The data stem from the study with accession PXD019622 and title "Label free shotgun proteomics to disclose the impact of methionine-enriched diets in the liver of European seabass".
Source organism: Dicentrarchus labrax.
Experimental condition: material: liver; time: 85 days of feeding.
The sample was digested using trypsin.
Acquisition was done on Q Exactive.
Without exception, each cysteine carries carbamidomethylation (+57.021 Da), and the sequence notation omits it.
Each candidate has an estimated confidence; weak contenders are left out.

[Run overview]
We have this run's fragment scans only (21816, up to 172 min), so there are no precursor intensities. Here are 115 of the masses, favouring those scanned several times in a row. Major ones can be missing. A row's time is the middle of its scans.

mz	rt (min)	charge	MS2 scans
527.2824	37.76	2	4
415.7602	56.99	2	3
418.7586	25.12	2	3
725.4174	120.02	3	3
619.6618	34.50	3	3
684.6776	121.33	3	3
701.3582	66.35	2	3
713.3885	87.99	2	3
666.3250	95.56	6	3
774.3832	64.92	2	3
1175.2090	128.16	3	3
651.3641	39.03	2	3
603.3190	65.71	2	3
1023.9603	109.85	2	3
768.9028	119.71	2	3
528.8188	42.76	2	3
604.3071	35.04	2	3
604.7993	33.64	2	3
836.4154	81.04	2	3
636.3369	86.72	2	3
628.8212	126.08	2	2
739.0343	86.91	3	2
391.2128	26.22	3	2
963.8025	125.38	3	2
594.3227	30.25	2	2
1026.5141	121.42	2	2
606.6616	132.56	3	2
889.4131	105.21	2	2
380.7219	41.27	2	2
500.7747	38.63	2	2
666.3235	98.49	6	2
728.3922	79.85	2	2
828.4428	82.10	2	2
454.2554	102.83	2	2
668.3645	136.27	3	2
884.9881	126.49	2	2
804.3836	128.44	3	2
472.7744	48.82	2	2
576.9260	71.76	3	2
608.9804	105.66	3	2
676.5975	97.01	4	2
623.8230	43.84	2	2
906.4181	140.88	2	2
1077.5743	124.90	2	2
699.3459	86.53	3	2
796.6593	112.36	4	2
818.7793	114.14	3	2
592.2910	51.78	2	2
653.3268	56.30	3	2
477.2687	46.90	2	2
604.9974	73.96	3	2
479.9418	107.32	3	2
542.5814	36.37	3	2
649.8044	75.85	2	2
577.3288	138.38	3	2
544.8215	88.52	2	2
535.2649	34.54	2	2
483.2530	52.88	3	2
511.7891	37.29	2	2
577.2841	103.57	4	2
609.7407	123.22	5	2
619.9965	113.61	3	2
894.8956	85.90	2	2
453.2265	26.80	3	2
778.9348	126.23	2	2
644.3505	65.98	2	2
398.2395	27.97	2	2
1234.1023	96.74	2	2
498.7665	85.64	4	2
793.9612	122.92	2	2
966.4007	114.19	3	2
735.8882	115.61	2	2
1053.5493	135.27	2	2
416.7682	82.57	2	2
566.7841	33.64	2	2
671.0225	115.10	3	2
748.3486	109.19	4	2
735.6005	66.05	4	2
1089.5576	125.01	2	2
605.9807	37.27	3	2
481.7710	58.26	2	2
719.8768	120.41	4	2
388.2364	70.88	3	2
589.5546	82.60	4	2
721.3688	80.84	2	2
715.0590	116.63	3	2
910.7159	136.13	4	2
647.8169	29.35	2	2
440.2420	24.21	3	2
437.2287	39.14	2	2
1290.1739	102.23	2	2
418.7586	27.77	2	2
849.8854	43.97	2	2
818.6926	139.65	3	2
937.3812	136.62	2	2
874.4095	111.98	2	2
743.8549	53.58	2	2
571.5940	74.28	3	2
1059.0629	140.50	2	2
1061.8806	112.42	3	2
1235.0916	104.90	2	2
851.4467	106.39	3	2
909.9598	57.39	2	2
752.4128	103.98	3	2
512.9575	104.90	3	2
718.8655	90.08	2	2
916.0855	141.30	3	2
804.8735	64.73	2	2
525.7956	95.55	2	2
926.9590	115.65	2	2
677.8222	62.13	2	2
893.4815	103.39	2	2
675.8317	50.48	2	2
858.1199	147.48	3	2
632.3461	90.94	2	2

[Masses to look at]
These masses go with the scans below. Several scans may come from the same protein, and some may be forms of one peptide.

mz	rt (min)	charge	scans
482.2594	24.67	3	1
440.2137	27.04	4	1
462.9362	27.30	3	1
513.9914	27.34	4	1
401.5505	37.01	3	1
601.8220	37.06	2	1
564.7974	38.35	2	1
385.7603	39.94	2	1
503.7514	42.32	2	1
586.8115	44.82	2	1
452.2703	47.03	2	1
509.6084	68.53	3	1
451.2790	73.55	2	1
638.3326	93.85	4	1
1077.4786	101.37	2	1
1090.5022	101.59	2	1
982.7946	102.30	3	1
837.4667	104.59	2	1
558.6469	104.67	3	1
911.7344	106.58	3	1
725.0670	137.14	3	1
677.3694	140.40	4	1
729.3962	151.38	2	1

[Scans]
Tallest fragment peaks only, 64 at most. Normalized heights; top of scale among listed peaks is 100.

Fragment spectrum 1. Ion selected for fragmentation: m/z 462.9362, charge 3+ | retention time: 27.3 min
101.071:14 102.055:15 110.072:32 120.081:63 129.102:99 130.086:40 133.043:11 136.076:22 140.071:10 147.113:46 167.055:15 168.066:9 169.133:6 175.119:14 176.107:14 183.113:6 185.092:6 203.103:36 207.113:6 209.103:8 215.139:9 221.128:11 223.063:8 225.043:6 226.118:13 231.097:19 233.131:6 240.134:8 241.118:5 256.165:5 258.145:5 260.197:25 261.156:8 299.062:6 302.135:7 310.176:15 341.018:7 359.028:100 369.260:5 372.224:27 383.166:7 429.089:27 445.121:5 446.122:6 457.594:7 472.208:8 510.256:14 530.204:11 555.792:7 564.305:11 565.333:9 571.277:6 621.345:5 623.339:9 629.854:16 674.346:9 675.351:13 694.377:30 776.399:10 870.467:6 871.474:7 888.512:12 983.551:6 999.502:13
Candidates:
- KELQTLREEIK | 99%
From: Syntaxin-4 (STX4, E6ZI37)
Fragment assignments: imm Q at 101.071, imm E at 102.055, y1-H2O at 129.102, y1-NH3 at 130.086, y1 at 147.113, b2-H2O at 240.134, b2-NH3 at 241.118, b2 at 258.145, y2 at 260.197, b9-NH3++ at 555.792, b9++ at 564.305, y9++ at 565.333, y10-NH3++ at 621.345, y10++ at 629.854, y7 at 888.512

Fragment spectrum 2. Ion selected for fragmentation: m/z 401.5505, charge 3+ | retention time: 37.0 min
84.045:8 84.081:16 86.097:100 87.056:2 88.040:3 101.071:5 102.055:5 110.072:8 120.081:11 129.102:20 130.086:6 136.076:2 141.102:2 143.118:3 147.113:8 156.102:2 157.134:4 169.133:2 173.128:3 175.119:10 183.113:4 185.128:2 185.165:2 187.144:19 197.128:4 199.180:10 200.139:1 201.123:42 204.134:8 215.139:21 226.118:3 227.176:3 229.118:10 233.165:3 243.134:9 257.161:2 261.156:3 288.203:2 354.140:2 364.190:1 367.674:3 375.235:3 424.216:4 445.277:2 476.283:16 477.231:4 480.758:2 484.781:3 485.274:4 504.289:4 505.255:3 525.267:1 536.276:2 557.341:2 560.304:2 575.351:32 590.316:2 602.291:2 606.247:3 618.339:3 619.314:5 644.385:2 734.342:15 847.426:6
Candidates:
- LELLDDNSRK | 99%
From: Clathrin light chain (clta, A0A8C4GHV0)
Fragment assignments: imm E-H2O at 84.045, imm K-NH3 at 84.081, imm L/I at 86.097, imm N at 87.056, imm D at 88.040, imm E at 102.055, y1-H2O at 129.102, y1-NH3 at 130.086, y1 at 147.113, a2 at 215.139, b2 at 243.134, y6++ at 367.674, y7++ at 424.216, y8++ at 480.758, y4 at 504.289, y9-H2O++ at 536.276, y5-NH3 at 602.291, y5 at 619.314, y6 at 734.342, y7 at 847.426

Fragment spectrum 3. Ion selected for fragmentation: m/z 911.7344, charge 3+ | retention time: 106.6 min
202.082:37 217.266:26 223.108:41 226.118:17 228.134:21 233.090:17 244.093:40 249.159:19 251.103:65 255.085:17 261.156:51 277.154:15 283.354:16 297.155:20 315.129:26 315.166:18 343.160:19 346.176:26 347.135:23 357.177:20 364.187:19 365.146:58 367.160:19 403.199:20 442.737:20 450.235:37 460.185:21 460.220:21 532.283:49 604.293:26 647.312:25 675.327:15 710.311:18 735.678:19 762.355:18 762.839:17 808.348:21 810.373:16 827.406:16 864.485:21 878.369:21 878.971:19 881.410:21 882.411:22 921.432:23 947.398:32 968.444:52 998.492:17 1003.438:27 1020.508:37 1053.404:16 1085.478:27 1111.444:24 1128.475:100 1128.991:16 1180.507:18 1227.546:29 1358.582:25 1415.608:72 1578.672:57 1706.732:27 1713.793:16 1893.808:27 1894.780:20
Candidates:
- YSNLSYIGEGAYGMVCSAYDRDNK | 99%
From: Mitogen-activated protein kinase (mapk1, A0A8C4IJE7)
Fragment assignments: int SN at 202.082, a2 at 223.108, int NL at 228.134, b2-H2O at 233.090, int GEG at 244.093, int YI-CO at 249.159, b2 at 251.103, y2 at 261.156, int YI at 277.154, int SNL-H2O at 297.155, int GEGA at 315.129, int SNL at 315.166, int LSY-H2O at 346.176, b3-H2O at 347.135, int IGEG at 357.177, int LSY at 364.187, b3 at 365.146, b4-H2O at 460.220, y4 at 532.283, y5 at 647.312, b6-H2O at 710.311, y6 at 810.373, y7 at 881.410, y7 isotope at 882.411, y8 at 968.444, y18++ at 1003.438, y9-NH3 at 1111.444, y9 at 1128.475, y10 at 1227.546, y11 at 1358.582, y12 at 1415.608, y13 at 1578.672, y15 at 1706.732

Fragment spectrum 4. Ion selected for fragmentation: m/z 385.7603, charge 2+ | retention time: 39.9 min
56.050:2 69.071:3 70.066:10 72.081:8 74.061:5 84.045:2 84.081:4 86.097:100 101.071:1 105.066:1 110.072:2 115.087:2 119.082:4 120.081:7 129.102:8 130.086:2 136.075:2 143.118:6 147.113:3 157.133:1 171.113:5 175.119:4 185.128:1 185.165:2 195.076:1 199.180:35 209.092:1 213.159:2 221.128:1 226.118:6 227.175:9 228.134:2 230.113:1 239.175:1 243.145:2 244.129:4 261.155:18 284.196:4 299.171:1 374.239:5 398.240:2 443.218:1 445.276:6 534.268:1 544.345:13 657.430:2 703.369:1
Candidates:
- IIVAINK | 99%
From: Electron transfer flavoprotein subunit alpha (etfa, A0A8C4FC33)
Fragment assignments: imm V at 72.081, imm K-NH3 at 84.081, imm L/I at 86.097, y1-H2O at 129.102, y1-NH3 at 130.086, int VA-CO at 143.118, y1 at 147.113, int AI-CO at 157.133, int VA at 171.113, int AI at 185.128, int IV-CO at 185.165, a2 at 199.180, int IV at 213.159, b2 at 227.175, int IN at 228.134, y2-H2O at 243.145, y2-NH3 at 244.129, y2 at 261.155, int IVA at 284.196, int AIN at 299.171, y3 at 374.239, int VAIN at 398.240, y4 at 445.276, y5 at 544.345, y6 at 657.430

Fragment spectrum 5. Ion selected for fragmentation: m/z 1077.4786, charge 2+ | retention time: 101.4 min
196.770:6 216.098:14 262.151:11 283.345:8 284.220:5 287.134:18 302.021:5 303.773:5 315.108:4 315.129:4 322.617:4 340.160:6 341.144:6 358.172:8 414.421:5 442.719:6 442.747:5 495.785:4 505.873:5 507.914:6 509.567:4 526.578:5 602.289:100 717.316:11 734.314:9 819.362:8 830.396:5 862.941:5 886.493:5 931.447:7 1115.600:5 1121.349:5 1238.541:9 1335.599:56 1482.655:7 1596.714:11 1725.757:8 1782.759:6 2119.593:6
Candidates:
- SQAAAENFPFCTIDPNESR | 99%
From: Obg like ATPase 1 (A0A8C4EGE8)
Fragment assignments: b2 at 216.098, y2 at 262.151, b3 at 287.134, int AEN at 315.129, b4-H2O at 340.160, b4-NH3 at 341.144, b4 at 358.172, y5 at 602.289, y6 at 717.316, int PFCTID at 734.314, b8 at 819.362, y7 at 830.396, y8 at 931.447, y10 at 1238.541, y11 at 1335.599, y12 at 1482.655, y13 at 1596.714, y14 at 1725.757

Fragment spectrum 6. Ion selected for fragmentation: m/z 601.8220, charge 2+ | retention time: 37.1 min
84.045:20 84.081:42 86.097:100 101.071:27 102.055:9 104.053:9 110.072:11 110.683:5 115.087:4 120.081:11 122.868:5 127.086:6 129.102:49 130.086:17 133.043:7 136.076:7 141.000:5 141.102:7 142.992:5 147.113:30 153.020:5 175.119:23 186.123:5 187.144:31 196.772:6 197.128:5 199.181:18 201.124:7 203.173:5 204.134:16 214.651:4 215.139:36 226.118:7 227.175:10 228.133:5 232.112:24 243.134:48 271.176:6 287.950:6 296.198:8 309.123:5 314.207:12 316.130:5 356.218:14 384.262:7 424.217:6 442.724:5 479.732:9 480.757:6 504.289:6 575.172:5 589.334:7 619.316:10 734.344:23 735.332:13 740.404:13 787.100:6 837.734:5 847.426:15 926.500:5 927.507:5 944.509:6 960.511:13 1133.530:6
The same neutral mass as scan 2, in a different charge state and at about the same time. Recurring here: scan 2's b2, y1, y4, y5, y6, y7, y7++ and y8++.
Candidates:
- LELLDDNSRK | 99%
From: Clathrin light chain (clta, A0A8C4GHV0)
Fragment assignments: imm E-H2O at 84.045, imm K-NH3 at 84.081, imm L/I at 86.097, imm E at 102.055, y1-H2O at 129.102, y1-NH3 at 130.086, y1 at 147.113, a2 at 215.139, b2 at 243.134, b3 at 356.218, y7++ at 424.217, y8++ at 480.757, y4 at 504.289, y5 at 619.316, y6 at 734.344, y7 at 847.426, y8 at 960.511

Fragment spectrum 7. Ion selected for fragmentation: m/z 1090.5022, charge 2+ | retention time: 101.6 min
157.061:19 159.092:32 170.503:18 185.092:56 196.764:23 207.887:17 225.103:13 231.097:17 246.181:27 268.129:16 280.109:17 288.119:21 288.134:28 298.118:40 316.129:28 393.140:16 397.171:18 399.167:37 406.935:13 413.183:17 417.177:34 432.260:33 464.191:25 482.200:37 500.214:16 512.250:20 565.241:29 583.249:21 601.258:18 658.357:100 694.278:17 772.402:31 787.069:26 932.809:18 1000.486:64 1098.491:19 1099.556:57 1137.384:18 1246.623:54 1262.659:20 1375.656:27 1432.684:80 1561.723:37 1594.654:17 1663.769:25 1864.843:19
Candidates:
- EWTTTEGEFVNNNPEWVK | 99%
From: Soluble calcium-activated nucleotidase 1 (cant1a, A0A8C4HDH8)
Fragment assignments: imm W at 159.092, int TE at 231.097, y2 at 246.181, int TEG at 288.119, a2 at 288.134, b2-H2O at 298.118, b2 at 316.129, b3-H2O at 399.167, int PEW at 413.183, b3 at 417.177, y3 at 432.260, b4-H2O at 500.214, int PEWV at 512.250, b5-H2O at 601.258, y5 at 658.357, y6 at 772.402, y8 at 1000.486, y9 at 1099.556, y10 at 1246.623, y11 at 1375.656, y12 at 1432.684, y13 at 1561.723

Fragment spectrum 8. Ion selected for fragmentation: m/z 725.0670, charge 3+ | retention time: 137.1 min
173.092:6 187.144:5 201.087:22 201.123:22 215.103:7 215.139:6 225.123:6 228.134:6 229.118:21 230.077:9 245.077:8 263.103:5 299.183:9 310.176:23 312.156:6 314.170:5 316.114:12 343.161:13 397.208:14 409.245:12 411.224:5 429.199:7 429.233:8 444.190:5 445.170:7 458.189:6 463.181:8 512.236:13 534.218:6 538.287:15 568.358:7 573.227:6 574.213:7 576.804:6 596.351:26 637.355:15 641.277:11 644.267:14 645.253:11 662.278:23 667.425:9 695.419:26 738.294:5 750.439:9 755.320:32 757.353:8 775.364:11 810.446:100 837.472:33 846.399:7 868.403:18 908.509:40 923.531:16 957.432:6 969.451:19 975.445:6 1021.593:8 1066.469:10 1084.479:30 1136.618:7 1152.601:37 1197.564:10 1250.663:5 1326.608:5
Candidates: not identified
Part of the spectrum fits: QAFDEAIAELDTLNEDSYK (3+), giving y2 at 310.176, y3 at 397.208, y4 at 512.236, y5 at 641.277, b6 at 662.278, y6 at 755.320, b7 at 775.364, b8 at 846.399, y7 at 868.403, y8 at 969.451, b9 at 975.445, y9 at 1084.479, y10 at 1197.564, y11 at 1326.608

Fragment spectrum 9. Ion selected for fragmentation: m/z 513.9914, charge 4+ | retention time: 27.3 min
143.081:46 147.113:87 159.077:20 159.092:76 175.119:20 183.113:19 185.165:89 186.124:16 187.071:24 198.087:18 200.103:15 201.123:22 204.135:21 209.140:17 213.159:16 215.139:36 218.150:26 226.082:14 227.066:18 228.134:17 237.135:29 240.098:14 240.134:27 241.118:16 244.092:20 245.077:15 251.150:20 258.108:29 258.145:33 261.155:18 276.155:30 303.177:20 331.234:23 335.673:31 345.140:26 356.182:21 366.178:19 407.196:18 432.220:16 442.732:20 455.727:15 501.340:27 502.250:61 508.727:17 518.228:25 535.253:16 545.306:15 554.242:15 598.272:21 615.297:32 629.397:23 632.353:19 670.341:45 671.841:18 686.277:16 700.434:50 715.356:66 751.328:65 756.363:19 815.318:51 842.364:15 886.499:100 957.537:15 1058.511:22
Candidates:
- KELEDWHVHQSEQMEK | 99%
From: a variant or close relative of Clathrin light chain (clta, A0A8C4GHV0)
Fragment assignments: y1 at 147.113, imm W at 159.092, b2-H2O at 240.134, b2-NH3 at 241.118, b2 at 258.145, y2 at 276.155, int QSE at 345.140, y3 at 407.196, int HVHQ at 502.250, y8++ at 508.727, y4-NH3 at 518.228, y4 at 535.253, b5-NH3 at 598.272, b5 at 615.297, y6 at 751.328

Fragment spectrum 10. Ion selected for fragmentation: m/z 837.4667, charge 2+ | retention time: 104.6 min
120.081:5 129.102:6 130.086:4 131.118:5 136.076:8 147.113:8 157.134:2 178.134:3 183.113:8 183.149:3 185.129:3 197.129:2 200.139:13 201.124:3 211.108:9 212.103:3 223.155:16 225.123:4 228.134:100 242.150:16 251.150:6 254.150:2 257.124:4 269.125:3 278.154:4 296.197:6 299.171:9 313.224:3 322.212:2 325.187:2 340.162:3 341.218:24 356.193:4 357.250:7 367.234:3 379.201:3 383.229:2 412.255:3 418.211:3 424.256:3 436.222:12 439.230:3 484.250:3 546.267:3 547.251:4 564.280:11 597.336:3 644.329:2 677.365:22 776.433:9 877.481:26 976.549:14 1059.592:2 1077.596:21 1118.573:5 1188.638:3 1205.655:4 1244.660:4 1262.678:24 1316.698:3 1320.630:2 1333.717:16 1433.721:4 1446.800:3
Candidates:
- INIAGQTVTVLQGTMK | 99%
From: Phenazine biosynthesis like protein domain containing (LOC127351116, A0A8P4KPN2)
Fragment assignments: y1-H2O at 129.102, y1-NH3 at 130.086, y1 at 147.113, int IA-CO at 157.134, int TV-H2O at 183.113, int IA at 185.129, a2 at 200.139, int TV at 201.124, b2-NH3 at 211.108, b2 at 228.134, int LQ at 242.150, int AGQ at 257.124, y2 at 278.154, int NIA at 299.171, a3 at 313.224, b3 at 341.218, int NIAG at 356.193, y3 at 379.201, b4 at 412.255, y4-H2O at 418.211, y4 at 436.222, y5-H2O at 546.267, y5-NH3 at 547.251, y5 at 564.280, b6 at 597.336, y6 at 677.365, y7 at 776.433, y8 at 877.481, y9 at 976.549, y10-H2O at 1059.592, y10 at 1077.596, y11-NH3 at 1188.638, y11 at 1205.655, y12-H2O at 1244.660, y12 at 1262.678, y13-NH3 at 1316.698, y13 at 1333.717, y14 at 1446.800

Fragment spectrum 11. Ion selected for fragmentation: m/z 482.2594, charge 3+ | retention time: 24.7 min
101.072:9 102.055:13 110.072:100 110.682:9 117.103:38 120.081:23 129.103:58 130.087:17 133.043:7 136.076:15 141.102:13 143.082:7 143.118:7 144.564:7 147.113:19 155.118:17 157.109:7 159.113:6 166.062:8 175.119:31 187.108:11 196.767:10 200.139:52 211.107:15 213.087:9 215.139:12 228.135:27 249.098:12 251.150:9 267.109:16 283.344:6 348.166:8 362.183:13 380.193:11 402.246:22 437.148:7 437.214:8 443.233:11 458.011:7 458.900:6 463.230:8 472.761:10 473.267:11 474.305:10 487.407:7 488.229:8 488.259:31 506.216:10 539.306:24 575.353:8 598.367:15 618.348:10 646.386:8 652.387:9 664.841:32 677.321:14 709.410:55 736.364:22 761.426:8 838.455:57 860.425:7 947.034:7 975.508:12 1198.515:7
Candidates:
- VQEIHEGLHNLR | 99%
From: Syntaxin-4 (STX4, E6ZI37)
Fragment assignments: imm Q at 101.072, imm E at 102.055, imm H at 110.072, y1-H2O at 157.109, y1 at 175.119, a2 at 200.139, b2-NH3 at 211.107, b2 at 228.135, int HE-H2O at 249.098, int IH at 251.150, int HE at 267.109, int EIH-H2O at 362.183, int EIH at 380.193, y3 at 402.246, int IHEG at 437.214, y8++ at 488.259, y4 at 539.306, y5 at 652.387, y11-NH3++ at 664.841, y6 at 709.410, b6 at 736.364, y7 at 838.455, y8 at 975.508

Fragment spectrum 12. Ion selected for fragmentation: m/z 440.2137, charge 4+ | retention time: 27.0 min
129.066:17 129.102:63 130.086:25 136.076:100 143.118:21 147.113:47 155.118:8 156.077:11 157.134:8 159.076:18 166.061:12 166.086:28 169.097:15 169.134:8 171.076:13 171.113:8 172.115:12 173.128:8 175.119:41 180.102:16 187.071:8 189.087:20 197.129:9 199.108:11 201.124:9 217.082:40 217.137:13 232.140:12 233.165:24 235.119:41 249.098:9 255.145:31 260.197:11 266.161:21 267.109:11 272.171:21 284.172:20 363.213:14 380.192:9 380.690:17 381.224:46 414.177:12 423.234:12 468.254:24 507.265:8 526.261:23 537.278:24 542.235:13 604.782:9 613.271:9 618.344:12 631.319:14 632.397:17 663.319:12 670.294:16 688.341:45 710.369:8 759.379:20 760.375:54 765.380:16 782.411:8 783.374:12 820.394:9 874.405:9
Candidates:
- FEHQAGLTDAGYSPHK | 99%
From: Putative monooxygenase p33MONOX (kiaa1191, A0A8C4F1X6)
Fragment assignments: y1-H2O at 129.102, y1-NH3 at 130.086, imm Y at 136.076, y1 at 147.113, y2-H2O at 266.161, y2 at 284.172, y3-H2O at 363.213, y7++ at 380.192, y3 at 381.224, b3 at 414.177, y4 at 468.254, b4 at 542.235, b5 at 613.271, y5 at 631.319, b6 at 670.294, y6 at 688.341, y7 at 759.379, b7 at 783.374, y8 at 874.405

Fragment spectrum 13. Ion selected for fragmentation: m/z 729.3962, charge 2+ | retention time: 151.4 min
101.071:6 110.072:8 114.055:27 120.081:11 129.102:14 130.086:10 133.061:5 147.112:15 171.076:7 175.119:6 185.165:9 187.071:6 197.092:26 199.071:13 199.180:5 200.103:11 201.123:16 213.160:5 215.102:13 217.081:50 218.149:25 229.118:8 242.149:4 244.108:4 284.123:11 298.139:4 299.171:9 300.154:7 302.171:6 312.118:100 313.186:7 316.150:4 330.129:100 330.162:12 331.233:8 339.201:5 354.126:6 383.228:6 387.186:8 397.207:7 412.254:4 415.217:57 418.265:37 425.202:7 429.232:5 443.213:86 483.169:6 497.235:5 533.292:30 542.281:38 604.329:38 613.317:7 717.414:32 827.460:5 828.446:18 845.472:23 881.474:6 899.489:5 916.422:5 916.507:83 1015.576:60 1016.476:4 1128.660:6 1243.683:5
Candidates:
- (ac)-ATDIVAQLADSLAK | 99%
From: Ran GTPase-activating protein 1 (rangap1a, A0A8C4EG37)
Fragment assignments: imm Q at 101.071, b1 at 114.055, y1-H2O at 129.102, y1-NH3 at 130.086, y1 at 147.112, int IV-CO at 185.165, int AD at 187.071, b2-H2O at 197.092, int TD-H2O at 199.071, int AQ at 200.103, y2-NH3 at 201.123, int IV at 213.160, b2 at 215.102, int TD at 217.081, y2 at 218.149, int DI at 229.118, int QL at 242.149, int DSL-H2O at 298.139, int VAQ at 299.171, int LAD at 300.154, b3-H2O at 312.118, int AQL at 313.186, int DSL at 316.150, b3 at 330.129, y3 at 331.233, int LADS at 387.186, int IVAQ at 412.254, a4 at 415.217, y4 at 418.265, b4-H2O at 425.202, int TDIV at 429.232, b4 at 443.213, y5 at 533.292, b5 at 542.281, y6 at 604.329, b6 at 613.317, y7 at 717.414, y8-H2O at 827.460, y8-NH3 at 828.446, y8 at 845.472, y9-NH3 at 899.489, y9 at 916.507, y10 at 1015.576, y11 at 1128.660, y12 at 1243.683

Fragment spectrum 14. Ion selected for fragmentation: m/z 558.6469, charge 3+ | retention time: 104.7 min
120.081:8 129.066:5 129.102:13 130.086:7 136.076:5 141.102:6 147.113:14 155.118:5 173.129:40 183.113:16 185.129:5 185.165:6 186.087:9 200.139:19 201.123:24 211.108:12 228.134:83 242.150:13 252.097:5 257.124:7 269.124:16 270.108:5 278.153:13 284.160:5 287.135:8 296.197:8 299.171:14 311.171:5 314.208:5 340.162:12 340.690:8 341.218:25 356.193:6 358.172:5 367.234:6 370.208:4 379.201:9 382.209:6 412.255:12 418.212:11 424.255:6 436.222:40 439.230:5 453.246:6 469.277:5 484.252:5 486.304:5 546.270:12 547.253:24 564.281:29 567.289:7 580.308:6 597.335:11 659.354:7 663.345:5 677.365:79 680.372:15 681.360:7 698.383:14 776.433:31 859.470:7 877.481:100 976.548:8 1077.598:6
The same neutral mass as scan 10, at another charge and at about the same time. The peaks in common include scan 10's y3, y4, y5, y6, y7, y8, y9 and y10.
Candidates:
- INIAGQTVTVLQGTMK | 99%
From: Phenazine biosynthesis like protein domain containing (LOC127351116, A0A8P4KPN2)
Fragment assignments: int AG at 129.066, y1-H2O at 129.102, y1-NH3 at 130.086, y1 at 147.113, int TV-CO at 173.129, int TV-H2O at 183.113, int IA at 185.129, int GQ at 186.087, a2 at 200.139, int TV at 201.123, b2-NH3 at 211.108, b2 at 228.134, int LQ at 242.150, int AGQ at 257.124, int GQT-H2O at 269.124, y2 at 278.153, int GQT at 287.135, int TVL-H2O at 296.197, int NIA at 299.171, int TVL at 314.208, b3 at 341.218, int NIAG at 356.193, int AGQT at 358.172, int IAGQ at 370.208, y3 at 379.201, b4 at 412.255, y4-H2O at 418.212, y4 at 436.222, b5 at 469.277, y5-H2O at 546.270, y5-NH3 at 547.253, y5 at 564.281, b6-NH3 at 580.308, b6 at 597.335, y6-H2O at 659.354, y6 at 677.365, b7-H2O at 680.372, b7-NH3 at 681.360, b7 at 698.383, y7 at 776.433, y8-H2O at 859.470, y8 at 877.481, y9 at 976.548, y10 at 1077.598

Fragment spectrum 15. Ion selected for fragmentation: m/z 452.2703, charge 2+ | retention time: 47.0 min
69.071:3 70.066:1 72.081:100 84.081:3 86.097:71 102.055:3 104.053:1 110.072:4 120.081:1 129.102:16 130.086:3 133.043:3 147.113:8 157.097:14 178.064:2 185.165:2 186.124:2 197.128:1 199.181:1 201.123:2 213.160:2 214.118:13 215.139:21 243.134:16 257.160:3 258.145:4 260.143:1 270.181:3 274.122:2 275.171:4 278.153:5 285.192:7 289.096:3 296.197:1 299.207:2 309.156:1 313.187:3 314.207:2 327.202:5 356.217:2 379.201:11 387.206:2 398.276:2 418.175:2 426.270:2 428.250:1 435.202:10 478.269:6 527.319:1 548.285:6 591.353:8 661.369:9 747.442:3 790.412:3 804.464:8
Candidates:
- VGGVIVTMK | 99%
From: Phenazine biosynthesis like protein domain containing (LOC127351116, A0A8P4KPN2)
Fragment assignments: imm V at 72.081, imm K-NH3 at 84.081, imm L/I at 86.097, imm M at 104.053, a2 at 129.102, y1-NH3 at 130.086, y1 at 147.113, b2 at 157.097, int VI-CO at 185.165, a3 at 186.124, int VT at 201.123, int VI at 213.160, b3 at 214.118, y2-H2O at 260.143, int GVI at 270.181, y2 at 278.153, a4 at 285.192, int IVT-H2O at 296.197, b4 at 313.187, int IVT at 314.207, int GGVI at 327.202, y3 at 379.201, a5 at 398.276, b5 at 426.270, y4 at 478.269, y5 at 591.353, y7 at 747.442, y8 at 804.464

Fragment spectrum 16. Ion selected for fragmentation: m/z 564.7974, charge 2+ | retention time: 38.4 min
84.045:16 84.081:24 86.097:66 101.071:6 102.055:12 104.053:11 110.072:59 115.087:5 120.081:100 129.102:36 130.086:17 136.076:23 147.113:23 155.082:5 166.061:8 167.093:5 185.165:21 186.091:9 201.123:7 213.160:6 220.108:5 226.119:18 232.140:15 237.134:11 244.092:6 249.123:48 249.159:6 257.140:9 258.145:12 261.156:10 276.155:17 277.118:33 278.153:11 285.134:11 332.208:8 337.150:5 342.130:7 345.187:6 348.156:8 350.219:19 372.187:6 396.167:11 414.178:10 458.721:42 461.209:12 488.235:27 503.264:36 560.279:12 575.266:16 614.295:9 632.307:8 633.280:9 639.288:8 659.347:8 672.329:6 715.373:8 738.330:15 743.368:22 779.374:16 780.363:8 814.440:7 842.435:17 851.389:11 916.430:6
Candidates:
- LVHFEPQMK | 99%
From: MOSC domain-containing protein (marc1, A0A8C4NRI8)
Fragment assignments: imm E-H2O at 84.045, imm K-NH3 at 84.081, imm L/I at 86.097, imm Q at 101.071, imm E at 102.055, imm M at 104.053, imm H at 110.072, imm F at 120.081, y1-H2O at 129.102, y1-NH3 at 130.086, y1 at 147.113, a2 at 185.165, b2 at 213.160, int PQ at 226.119, int VH at 237.134, int FE-CO at 249.123, int HF-CO at 257.140, int FE at 277.118, y2 at 278.153, int HF at 285.134, b3-H2O at 332.208, b3 at 350.219, int HFE-H2O at 396.167, int HFE at 414.178, y7++ at 458.721, y4 at 503.264, y5-H2O at 614.295, y5 at 632.307, y6 at 779.374, y7 at 916.430

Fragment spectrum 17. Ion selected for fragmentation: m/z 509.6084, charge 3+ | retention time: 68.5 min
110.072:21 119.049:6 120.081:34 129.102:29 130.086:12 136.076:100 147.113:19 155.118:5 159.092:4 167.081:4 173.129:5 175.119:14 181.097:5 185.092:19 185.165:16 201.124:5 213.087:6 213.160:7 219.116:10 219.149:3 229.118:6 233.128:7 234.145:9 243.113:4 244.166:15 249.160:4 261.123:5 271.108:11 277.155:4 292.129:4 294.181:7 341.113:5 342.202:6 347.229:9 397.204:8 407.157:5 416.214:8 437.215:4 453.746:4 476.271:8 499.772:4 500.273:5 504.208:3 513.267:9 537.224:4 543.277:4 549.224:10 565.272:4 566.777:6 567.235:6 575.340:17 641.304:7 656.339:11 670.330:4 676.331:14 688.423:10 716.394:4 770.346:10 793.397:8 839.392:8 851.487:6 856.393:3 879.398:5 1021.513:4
Candidates:
- KAESPYYIVELSK | 99%
From: Alpha glucosidase 2 (gaa2, A0A8C4NY26)
Fragment assignments: y1-H2O at 129.102, y1-NH3 at 130.086, imm Y at 136.076, y1 at 147.113, y2 at 234.145, int IVE at 342.202, y3 at 347.229, b4 at 416.214, y4 at 476.271, b5 at 513.267, y5 at 575.340, b6 at 676.331, y6 at 688.423, b7 at 839.392, y7 at 851.487

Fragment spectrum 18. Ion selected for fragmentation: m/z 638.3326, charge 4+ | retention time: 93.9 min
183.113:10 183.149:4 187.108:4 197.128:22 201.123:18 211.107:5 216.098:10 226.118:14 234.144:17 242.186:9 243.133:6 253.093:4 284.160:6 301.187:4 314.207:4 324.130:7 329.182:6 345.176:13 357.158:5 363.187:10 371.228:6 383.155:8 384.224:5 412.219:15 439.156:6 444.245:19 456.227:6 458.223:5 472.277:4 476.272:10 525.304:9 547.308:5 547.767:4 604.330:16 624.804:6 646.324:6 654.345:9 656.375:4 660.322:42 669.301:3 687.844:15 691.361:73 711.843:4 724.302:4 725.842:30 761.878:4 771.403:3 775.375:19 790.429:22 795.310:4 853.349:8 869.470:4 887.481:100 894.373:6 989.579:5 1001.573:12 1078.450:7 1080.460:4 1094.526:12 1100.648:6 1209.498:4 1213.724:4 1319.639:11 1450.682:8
Candidates:
- IKEWVDAHDPGAMVIPVSGAIESK selected as M+1 | 99%
From: Obg like ATPase 1 (A0A8C4EGE8)
Fragment assignments: int VS at 187.108, int PV at 197.128, int SGA at 216.098, int PGA at 226.118, y2 at 234.144, b2 at 242.186, int IE at 243.133, int HD at 253.093, int PVS at 284.160, int DAH at 324.130, int SGAI at 329.182, y3-H2O at 345.176, int PGAM at 357.158, y3 at 363.187, b3 at 371.228, int PVSGA at 412.219, int DAHD at 439.156, y9++ at 444.245, int PGAMV at 456.227, y4 at 476.272, int PVSGAI at 525.304, y5 at 547.308, b9++ at 547.767, y6 at 604.330, b11++ at 624.804, b5 at 656.375, b12++ at 660.322, y7 at 691.361, b13++ at 725.842, b6 at 771.403, b14++ at 775.375, y8 at 790.429, y9-H2O at 869.470, y9 at 887.481, b9 at 1094.526, b12 at 1319.639, b13 at 1450.682

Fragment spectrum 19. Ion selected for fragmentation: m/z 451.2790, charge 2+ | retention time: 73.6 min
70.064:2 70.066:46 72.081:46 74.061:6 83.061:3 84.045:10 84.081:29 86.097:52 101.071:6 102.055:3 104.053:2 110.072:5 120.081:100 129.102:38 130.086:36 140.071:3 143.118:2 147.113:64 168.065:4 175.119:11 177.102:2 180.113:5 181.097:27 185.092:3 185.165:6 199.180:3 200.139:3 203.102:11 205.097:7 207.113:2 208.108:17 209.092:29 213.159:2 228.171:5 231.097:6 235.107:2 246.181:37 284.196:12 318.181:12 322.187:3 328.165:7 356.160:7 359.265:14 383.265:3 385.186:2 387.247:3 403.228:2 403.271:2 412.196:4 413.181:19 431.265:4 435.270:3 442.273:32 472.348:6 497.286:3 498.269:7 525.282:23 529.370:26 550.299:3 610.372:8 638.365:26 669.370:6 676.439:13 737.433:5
Candidates:
- QPFGLIVK | 99%
From: Alpha glucosidase 2 (gaa2, A0A8C4NY26)
Fragment assignments: imm P at 70.066, imm V at 72.081, imm Q-NH3 at 84.045, imm K-NH3 at 84.081, imm L/I at 86.097, a1 at 101.071, imm F at 120.081, y1-H2O at 129.102, y1-NH3 at 130.086, y1 at 147.113, int FG-CO at 177.102, int IV-CO at 185.165, int FG at 205.097, b2-H2O at 208.108, b2-NH3 at 209.092, int IV at 213.159, y2-H2O at 228.171, y2 at 246.181, int GLI at 284.196, int FGL at 318.181, b3-NH3 at 356.160, y3 at 359.265, int GLIV at 383.265, y7++ at 387.247, b4-H2O at 412.196, b4-NH3 at 413.181, int FGLI at 431.265, p-H2O++ at 442.273, y4 at 472.348, b5-H2O at 525.282, y5 at 529.370, b6-H2O at 638.365, y6 at 676.439, b7-H2O at 737.433

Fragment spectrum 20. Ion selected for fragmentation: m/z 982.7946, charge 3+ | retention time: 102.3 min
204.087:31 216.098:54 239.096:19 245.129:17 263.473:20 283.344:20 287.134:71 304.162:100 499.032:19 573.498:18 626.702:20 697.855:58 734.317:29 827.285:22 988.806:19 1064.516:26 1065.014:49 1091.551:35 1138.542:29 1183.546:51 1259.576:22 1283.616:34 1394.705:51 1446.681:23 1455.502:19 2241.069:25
Against scan 5, this peptide measures about 792.42 Da heavier. The peaks in common include that scan's b2 and b3. Shifted by that mass: that scan's y5 to 1394.705 (y12 here).
Candidates:
- SQAAAENFPFCTIDPNESRVPVPDER | 60%
- something unlisted | 40%
From: Obg like ATPase 1 (A0A8C4EGE8), if the peptide is right
Fragment assignments: b2 at 216.098, int FP at 245.129, b3 at 287.134, y2 at 304.162, y12++ at 697.855, int PFCTID at 734.317, y18++ at 1064.516, y18++ isotope at 1065.014, y21++ at 1259.576, y12 at 1394.705

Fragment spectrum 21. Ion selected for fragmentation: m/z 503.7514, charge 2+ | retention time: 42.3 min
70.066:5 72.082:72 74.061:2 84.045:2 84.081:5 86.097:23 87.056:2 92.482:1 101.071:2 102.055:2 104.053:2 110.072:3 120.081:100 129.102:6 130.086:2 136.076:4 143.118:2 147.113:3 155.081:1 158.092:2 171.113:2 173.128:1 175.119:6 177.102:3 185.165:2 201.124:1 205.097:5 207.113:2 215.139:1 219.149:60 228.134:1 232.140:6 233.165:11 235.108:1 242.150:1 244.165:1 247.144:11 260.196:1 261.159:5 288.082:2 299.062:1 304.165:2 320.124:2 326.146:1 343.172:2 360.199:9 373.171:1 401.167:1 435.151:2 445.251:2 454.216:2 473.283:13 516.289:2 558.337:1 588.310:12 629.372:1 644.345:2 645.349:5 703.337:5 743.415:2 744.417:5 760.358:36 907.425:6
Candidates:
- VFGDDIQGR | 99%
From: MOSC domain-containing protein (marc1, A0A8C4NRI8)
Fragment assignments: imm V at 72.082, imm Q-NH3 at 84.045, imm L/I at 86.097, imm Q at 101.071, imm F at 120.081, y1-NH3 at 158.092, y1 at 175.119, int FG-CO at 177.102, int FG at 205.097, a2 at 219.149, y2 at 232.140, int IQ at 242.150, b2 at 247.144, int GDD at 288.082, b3 at 304.165, int FGD at 320.124, y3-NH3 at 343.172, y3 at 360.199, int GDDI at 401.167, int FGDD at 435.151, y8++ at 454.216, y4 at 473.283, y5 at 588.310, y6 at 703.337, y7 at 760.358, y8 at 907.425

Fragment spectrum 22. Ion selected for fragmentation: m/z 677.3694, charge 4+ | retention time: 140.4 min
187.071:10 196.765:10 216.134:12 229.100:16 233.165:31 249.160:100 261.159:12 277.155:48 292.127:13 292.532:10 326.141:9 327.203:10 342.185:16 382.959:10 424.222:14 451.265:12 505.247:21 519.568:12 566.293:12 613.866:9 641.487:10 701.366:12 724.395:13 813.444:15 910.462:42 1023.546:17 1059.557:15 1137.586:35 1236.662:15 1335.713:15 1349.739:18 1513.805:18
Candidates:
- YLFLTSKPMIYLVNLSEKDYIR | 90%
From: Obg like ATPase 1 (A0A8C4EGE8)
Fragment assignments: int SK at 216.134, int PM at 229.100, int LF-CO at 233.165, a2 at 249.160, int LF at 261.159, b2 at 277.155, int LVN at 327.203, int PMI at 342.185, b3 at 424.222, y3 at 451.265, int PMIY at 505.247, y4 at 566.293, y13++ at 813.444, y7 at 910.462, y8 at 1023.546, y9 at 1137.586, y10 at 1236.662, y11 at 1349.739

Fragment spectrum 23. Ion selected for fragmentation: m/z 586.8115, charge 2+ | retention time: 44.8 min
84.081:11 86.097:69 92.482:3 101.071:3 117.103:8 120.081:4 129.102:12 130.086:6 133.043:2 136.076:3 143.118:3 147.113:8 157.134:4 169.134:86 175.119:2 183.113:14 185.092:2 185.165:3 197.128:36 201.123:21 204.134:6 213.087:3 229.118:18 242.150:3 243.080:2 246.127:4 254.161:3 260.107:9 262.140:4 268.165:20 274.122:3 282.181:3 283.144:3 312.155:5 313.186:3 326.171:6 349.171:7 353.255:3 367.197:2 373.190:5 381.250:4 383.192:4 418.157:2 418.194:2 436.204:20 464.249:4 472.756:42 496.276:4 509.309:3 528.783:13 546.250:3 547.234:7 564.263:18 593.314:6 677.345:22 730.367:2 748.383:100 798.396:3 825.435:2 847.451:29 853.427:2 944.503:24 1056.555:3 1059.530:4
Candidates:
- IDPVALQSSDK | 99%
From: Phenazine biosynthesis like protein domain containing (LOC127351116, A0A8P4KPN2)
Fragment assignments: imm K-NH3 at 84.081, imm L/I at 86.097, imm Q at 101.071, y1-H2O at 129.102, y1-NH3 at 130.086, y1 at 147.113, int PV-CO at 169.134, int DP-CO at 185.092, int PV at 197.128, a2 at 201.123, int DP at 213.087, b2 at 229.118, int LQ at 242.150, y2 at 262.140, int PVA at 268.165, y5-NH3++ at 274.122, int DPV at 312.155, int ALQ at 313.186, b3 at 326.171, y3 at 349.171, int PVAL at 381.250, int DPVA at 383.192, int QSSD at 418.157, y4-H2O at 418.194, y4 at 436.204, y9++ at 472.756, b5 at 496.276, int PVALQ at 509.309, y5-H2O at 546.250, y5-NH3 at 547.234, y5 at 564.263, y6 at 677.345, y7-H2O at 730.367, y7 at 748.383, y8 at 847.451, y9 at 944.503, y10 at 1059.530
Looks chimeric with: VCLVNDPRPQNPYGK (3+), giving y2 at 204.134, b2 at 260.107, y3 at 367.197, b3 at 373.190, y4 at 464.249, y9 at 1056.555

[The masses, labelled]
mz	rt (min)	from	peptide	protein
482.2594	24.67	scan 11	VQEIHEGLHNLR	STX4
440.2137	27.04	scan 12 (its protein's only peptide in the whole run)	FEHQAGLTDAGYSPHK	Putative monooxygenase p33MONOX (A0A8C4F1X6) (rests on one peptide)
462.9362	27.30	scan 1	KELQTLREEIK	STX4
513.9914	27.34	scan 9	KELEDWHVHQSEQMEK	a variant or close relative of clta
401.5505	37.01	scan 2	LELLDDNSRK	clta
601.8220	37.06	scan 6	LELLDDNSRK	clta
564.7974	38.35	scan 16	LVHFEPQMK	marc1
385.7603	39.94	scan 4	IIVAINK	etfa
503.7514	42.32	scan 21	VFGDDIQGR	marc1
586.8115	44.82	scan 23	IDPVALQSSDK	Phenazine biosynthesis like protein domain containing (A0A8P4KPN2)
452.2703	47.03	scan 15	VGGVIVTMK	Phenazine biosynthesis like protein domain containing (A0A8P4KPN2)
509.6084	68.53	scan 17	KAESPYYIVELSK	gaa2
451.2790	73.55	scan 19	QPFGLIVK	gaa2
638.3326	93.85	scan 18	IKEWVDAHDPGAMVIPVSGAIESK selected as M+1	Obg like ATPase 1 (A0A8C4EGE8)
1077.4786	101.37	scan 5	SQAAAENFPFCTIDPNESR	Obg like ATPase 1 (A0A8C4EGE8)
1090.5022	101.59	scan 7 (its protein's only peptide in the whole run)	EWTTTEGEFVNNNPEWVK	cant1a (rests on one peptide)
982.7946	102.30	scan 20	SQAAAENFPFCTIDPNESRVPVPDER (uncertain)	Obg like ATPase 1 (A0A8C4EGE8), if the peptide is right
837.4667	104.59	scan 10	INIAGQTVTVLQGTMK	Phenazine biosynthesis like protein domain containing (A0A8P4KPN2)
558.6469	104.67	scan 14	INIAGQTVTVLQGTMK	Phenazine biosynthesis like protein domain containing (A0A8P4KPN2)
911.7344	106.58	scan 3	YSNLSYIGEGAYGMVCSAYDRDNK	mapk1
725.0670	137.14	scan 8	no label	-
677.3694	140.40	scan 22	YLFLTSKPMIYLVNLSEKDYIR	Obg like ATPase 1 (A0A8C4EGE8)
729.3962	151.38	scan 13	(ac)-ATDIVAQLADSLAK	rangap1a

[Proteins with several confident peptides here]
- Scans 1 and 11: 2 peptides of Syntaxin-4 (STX4, E6ZI37). These scans cover residues 46-57 and 82-92 of its 297 residues.
- Scans 2, 6 and 9: 2 peptides of Clathrin light chain (clta, A0A8C4GHV0) or of its close relatives.
- Scans 5, 18 and 22: 3 peptides of Obg like ATPase 1 (A0A8C4EGE8). These scans cover residues 44-62, 216-237 and 246-269 of its 369 residues. Scan 20 may belong here too.
- Scans 10, 14, 15 and 23: 3 peptides of Phenazine biosynthesis like protein domain containing (LOC127351116, A0A8P4KPN2). These scans cover residues 183-193, 197-205 and 275-290 of its 291 residues.
- Scans 16 and 21: 2 peptides of MOSC domain-containing protein (marc1, A0A8C4NRI8). These scans cover residues 143-151 and 173-181 of its 330 residues.
- Scans 17 and 19: 2 peptides of Alpha glucosidase 2 (gaa2, A0A8C4NY26). These scans cover residues 238-258 of its 970 residues.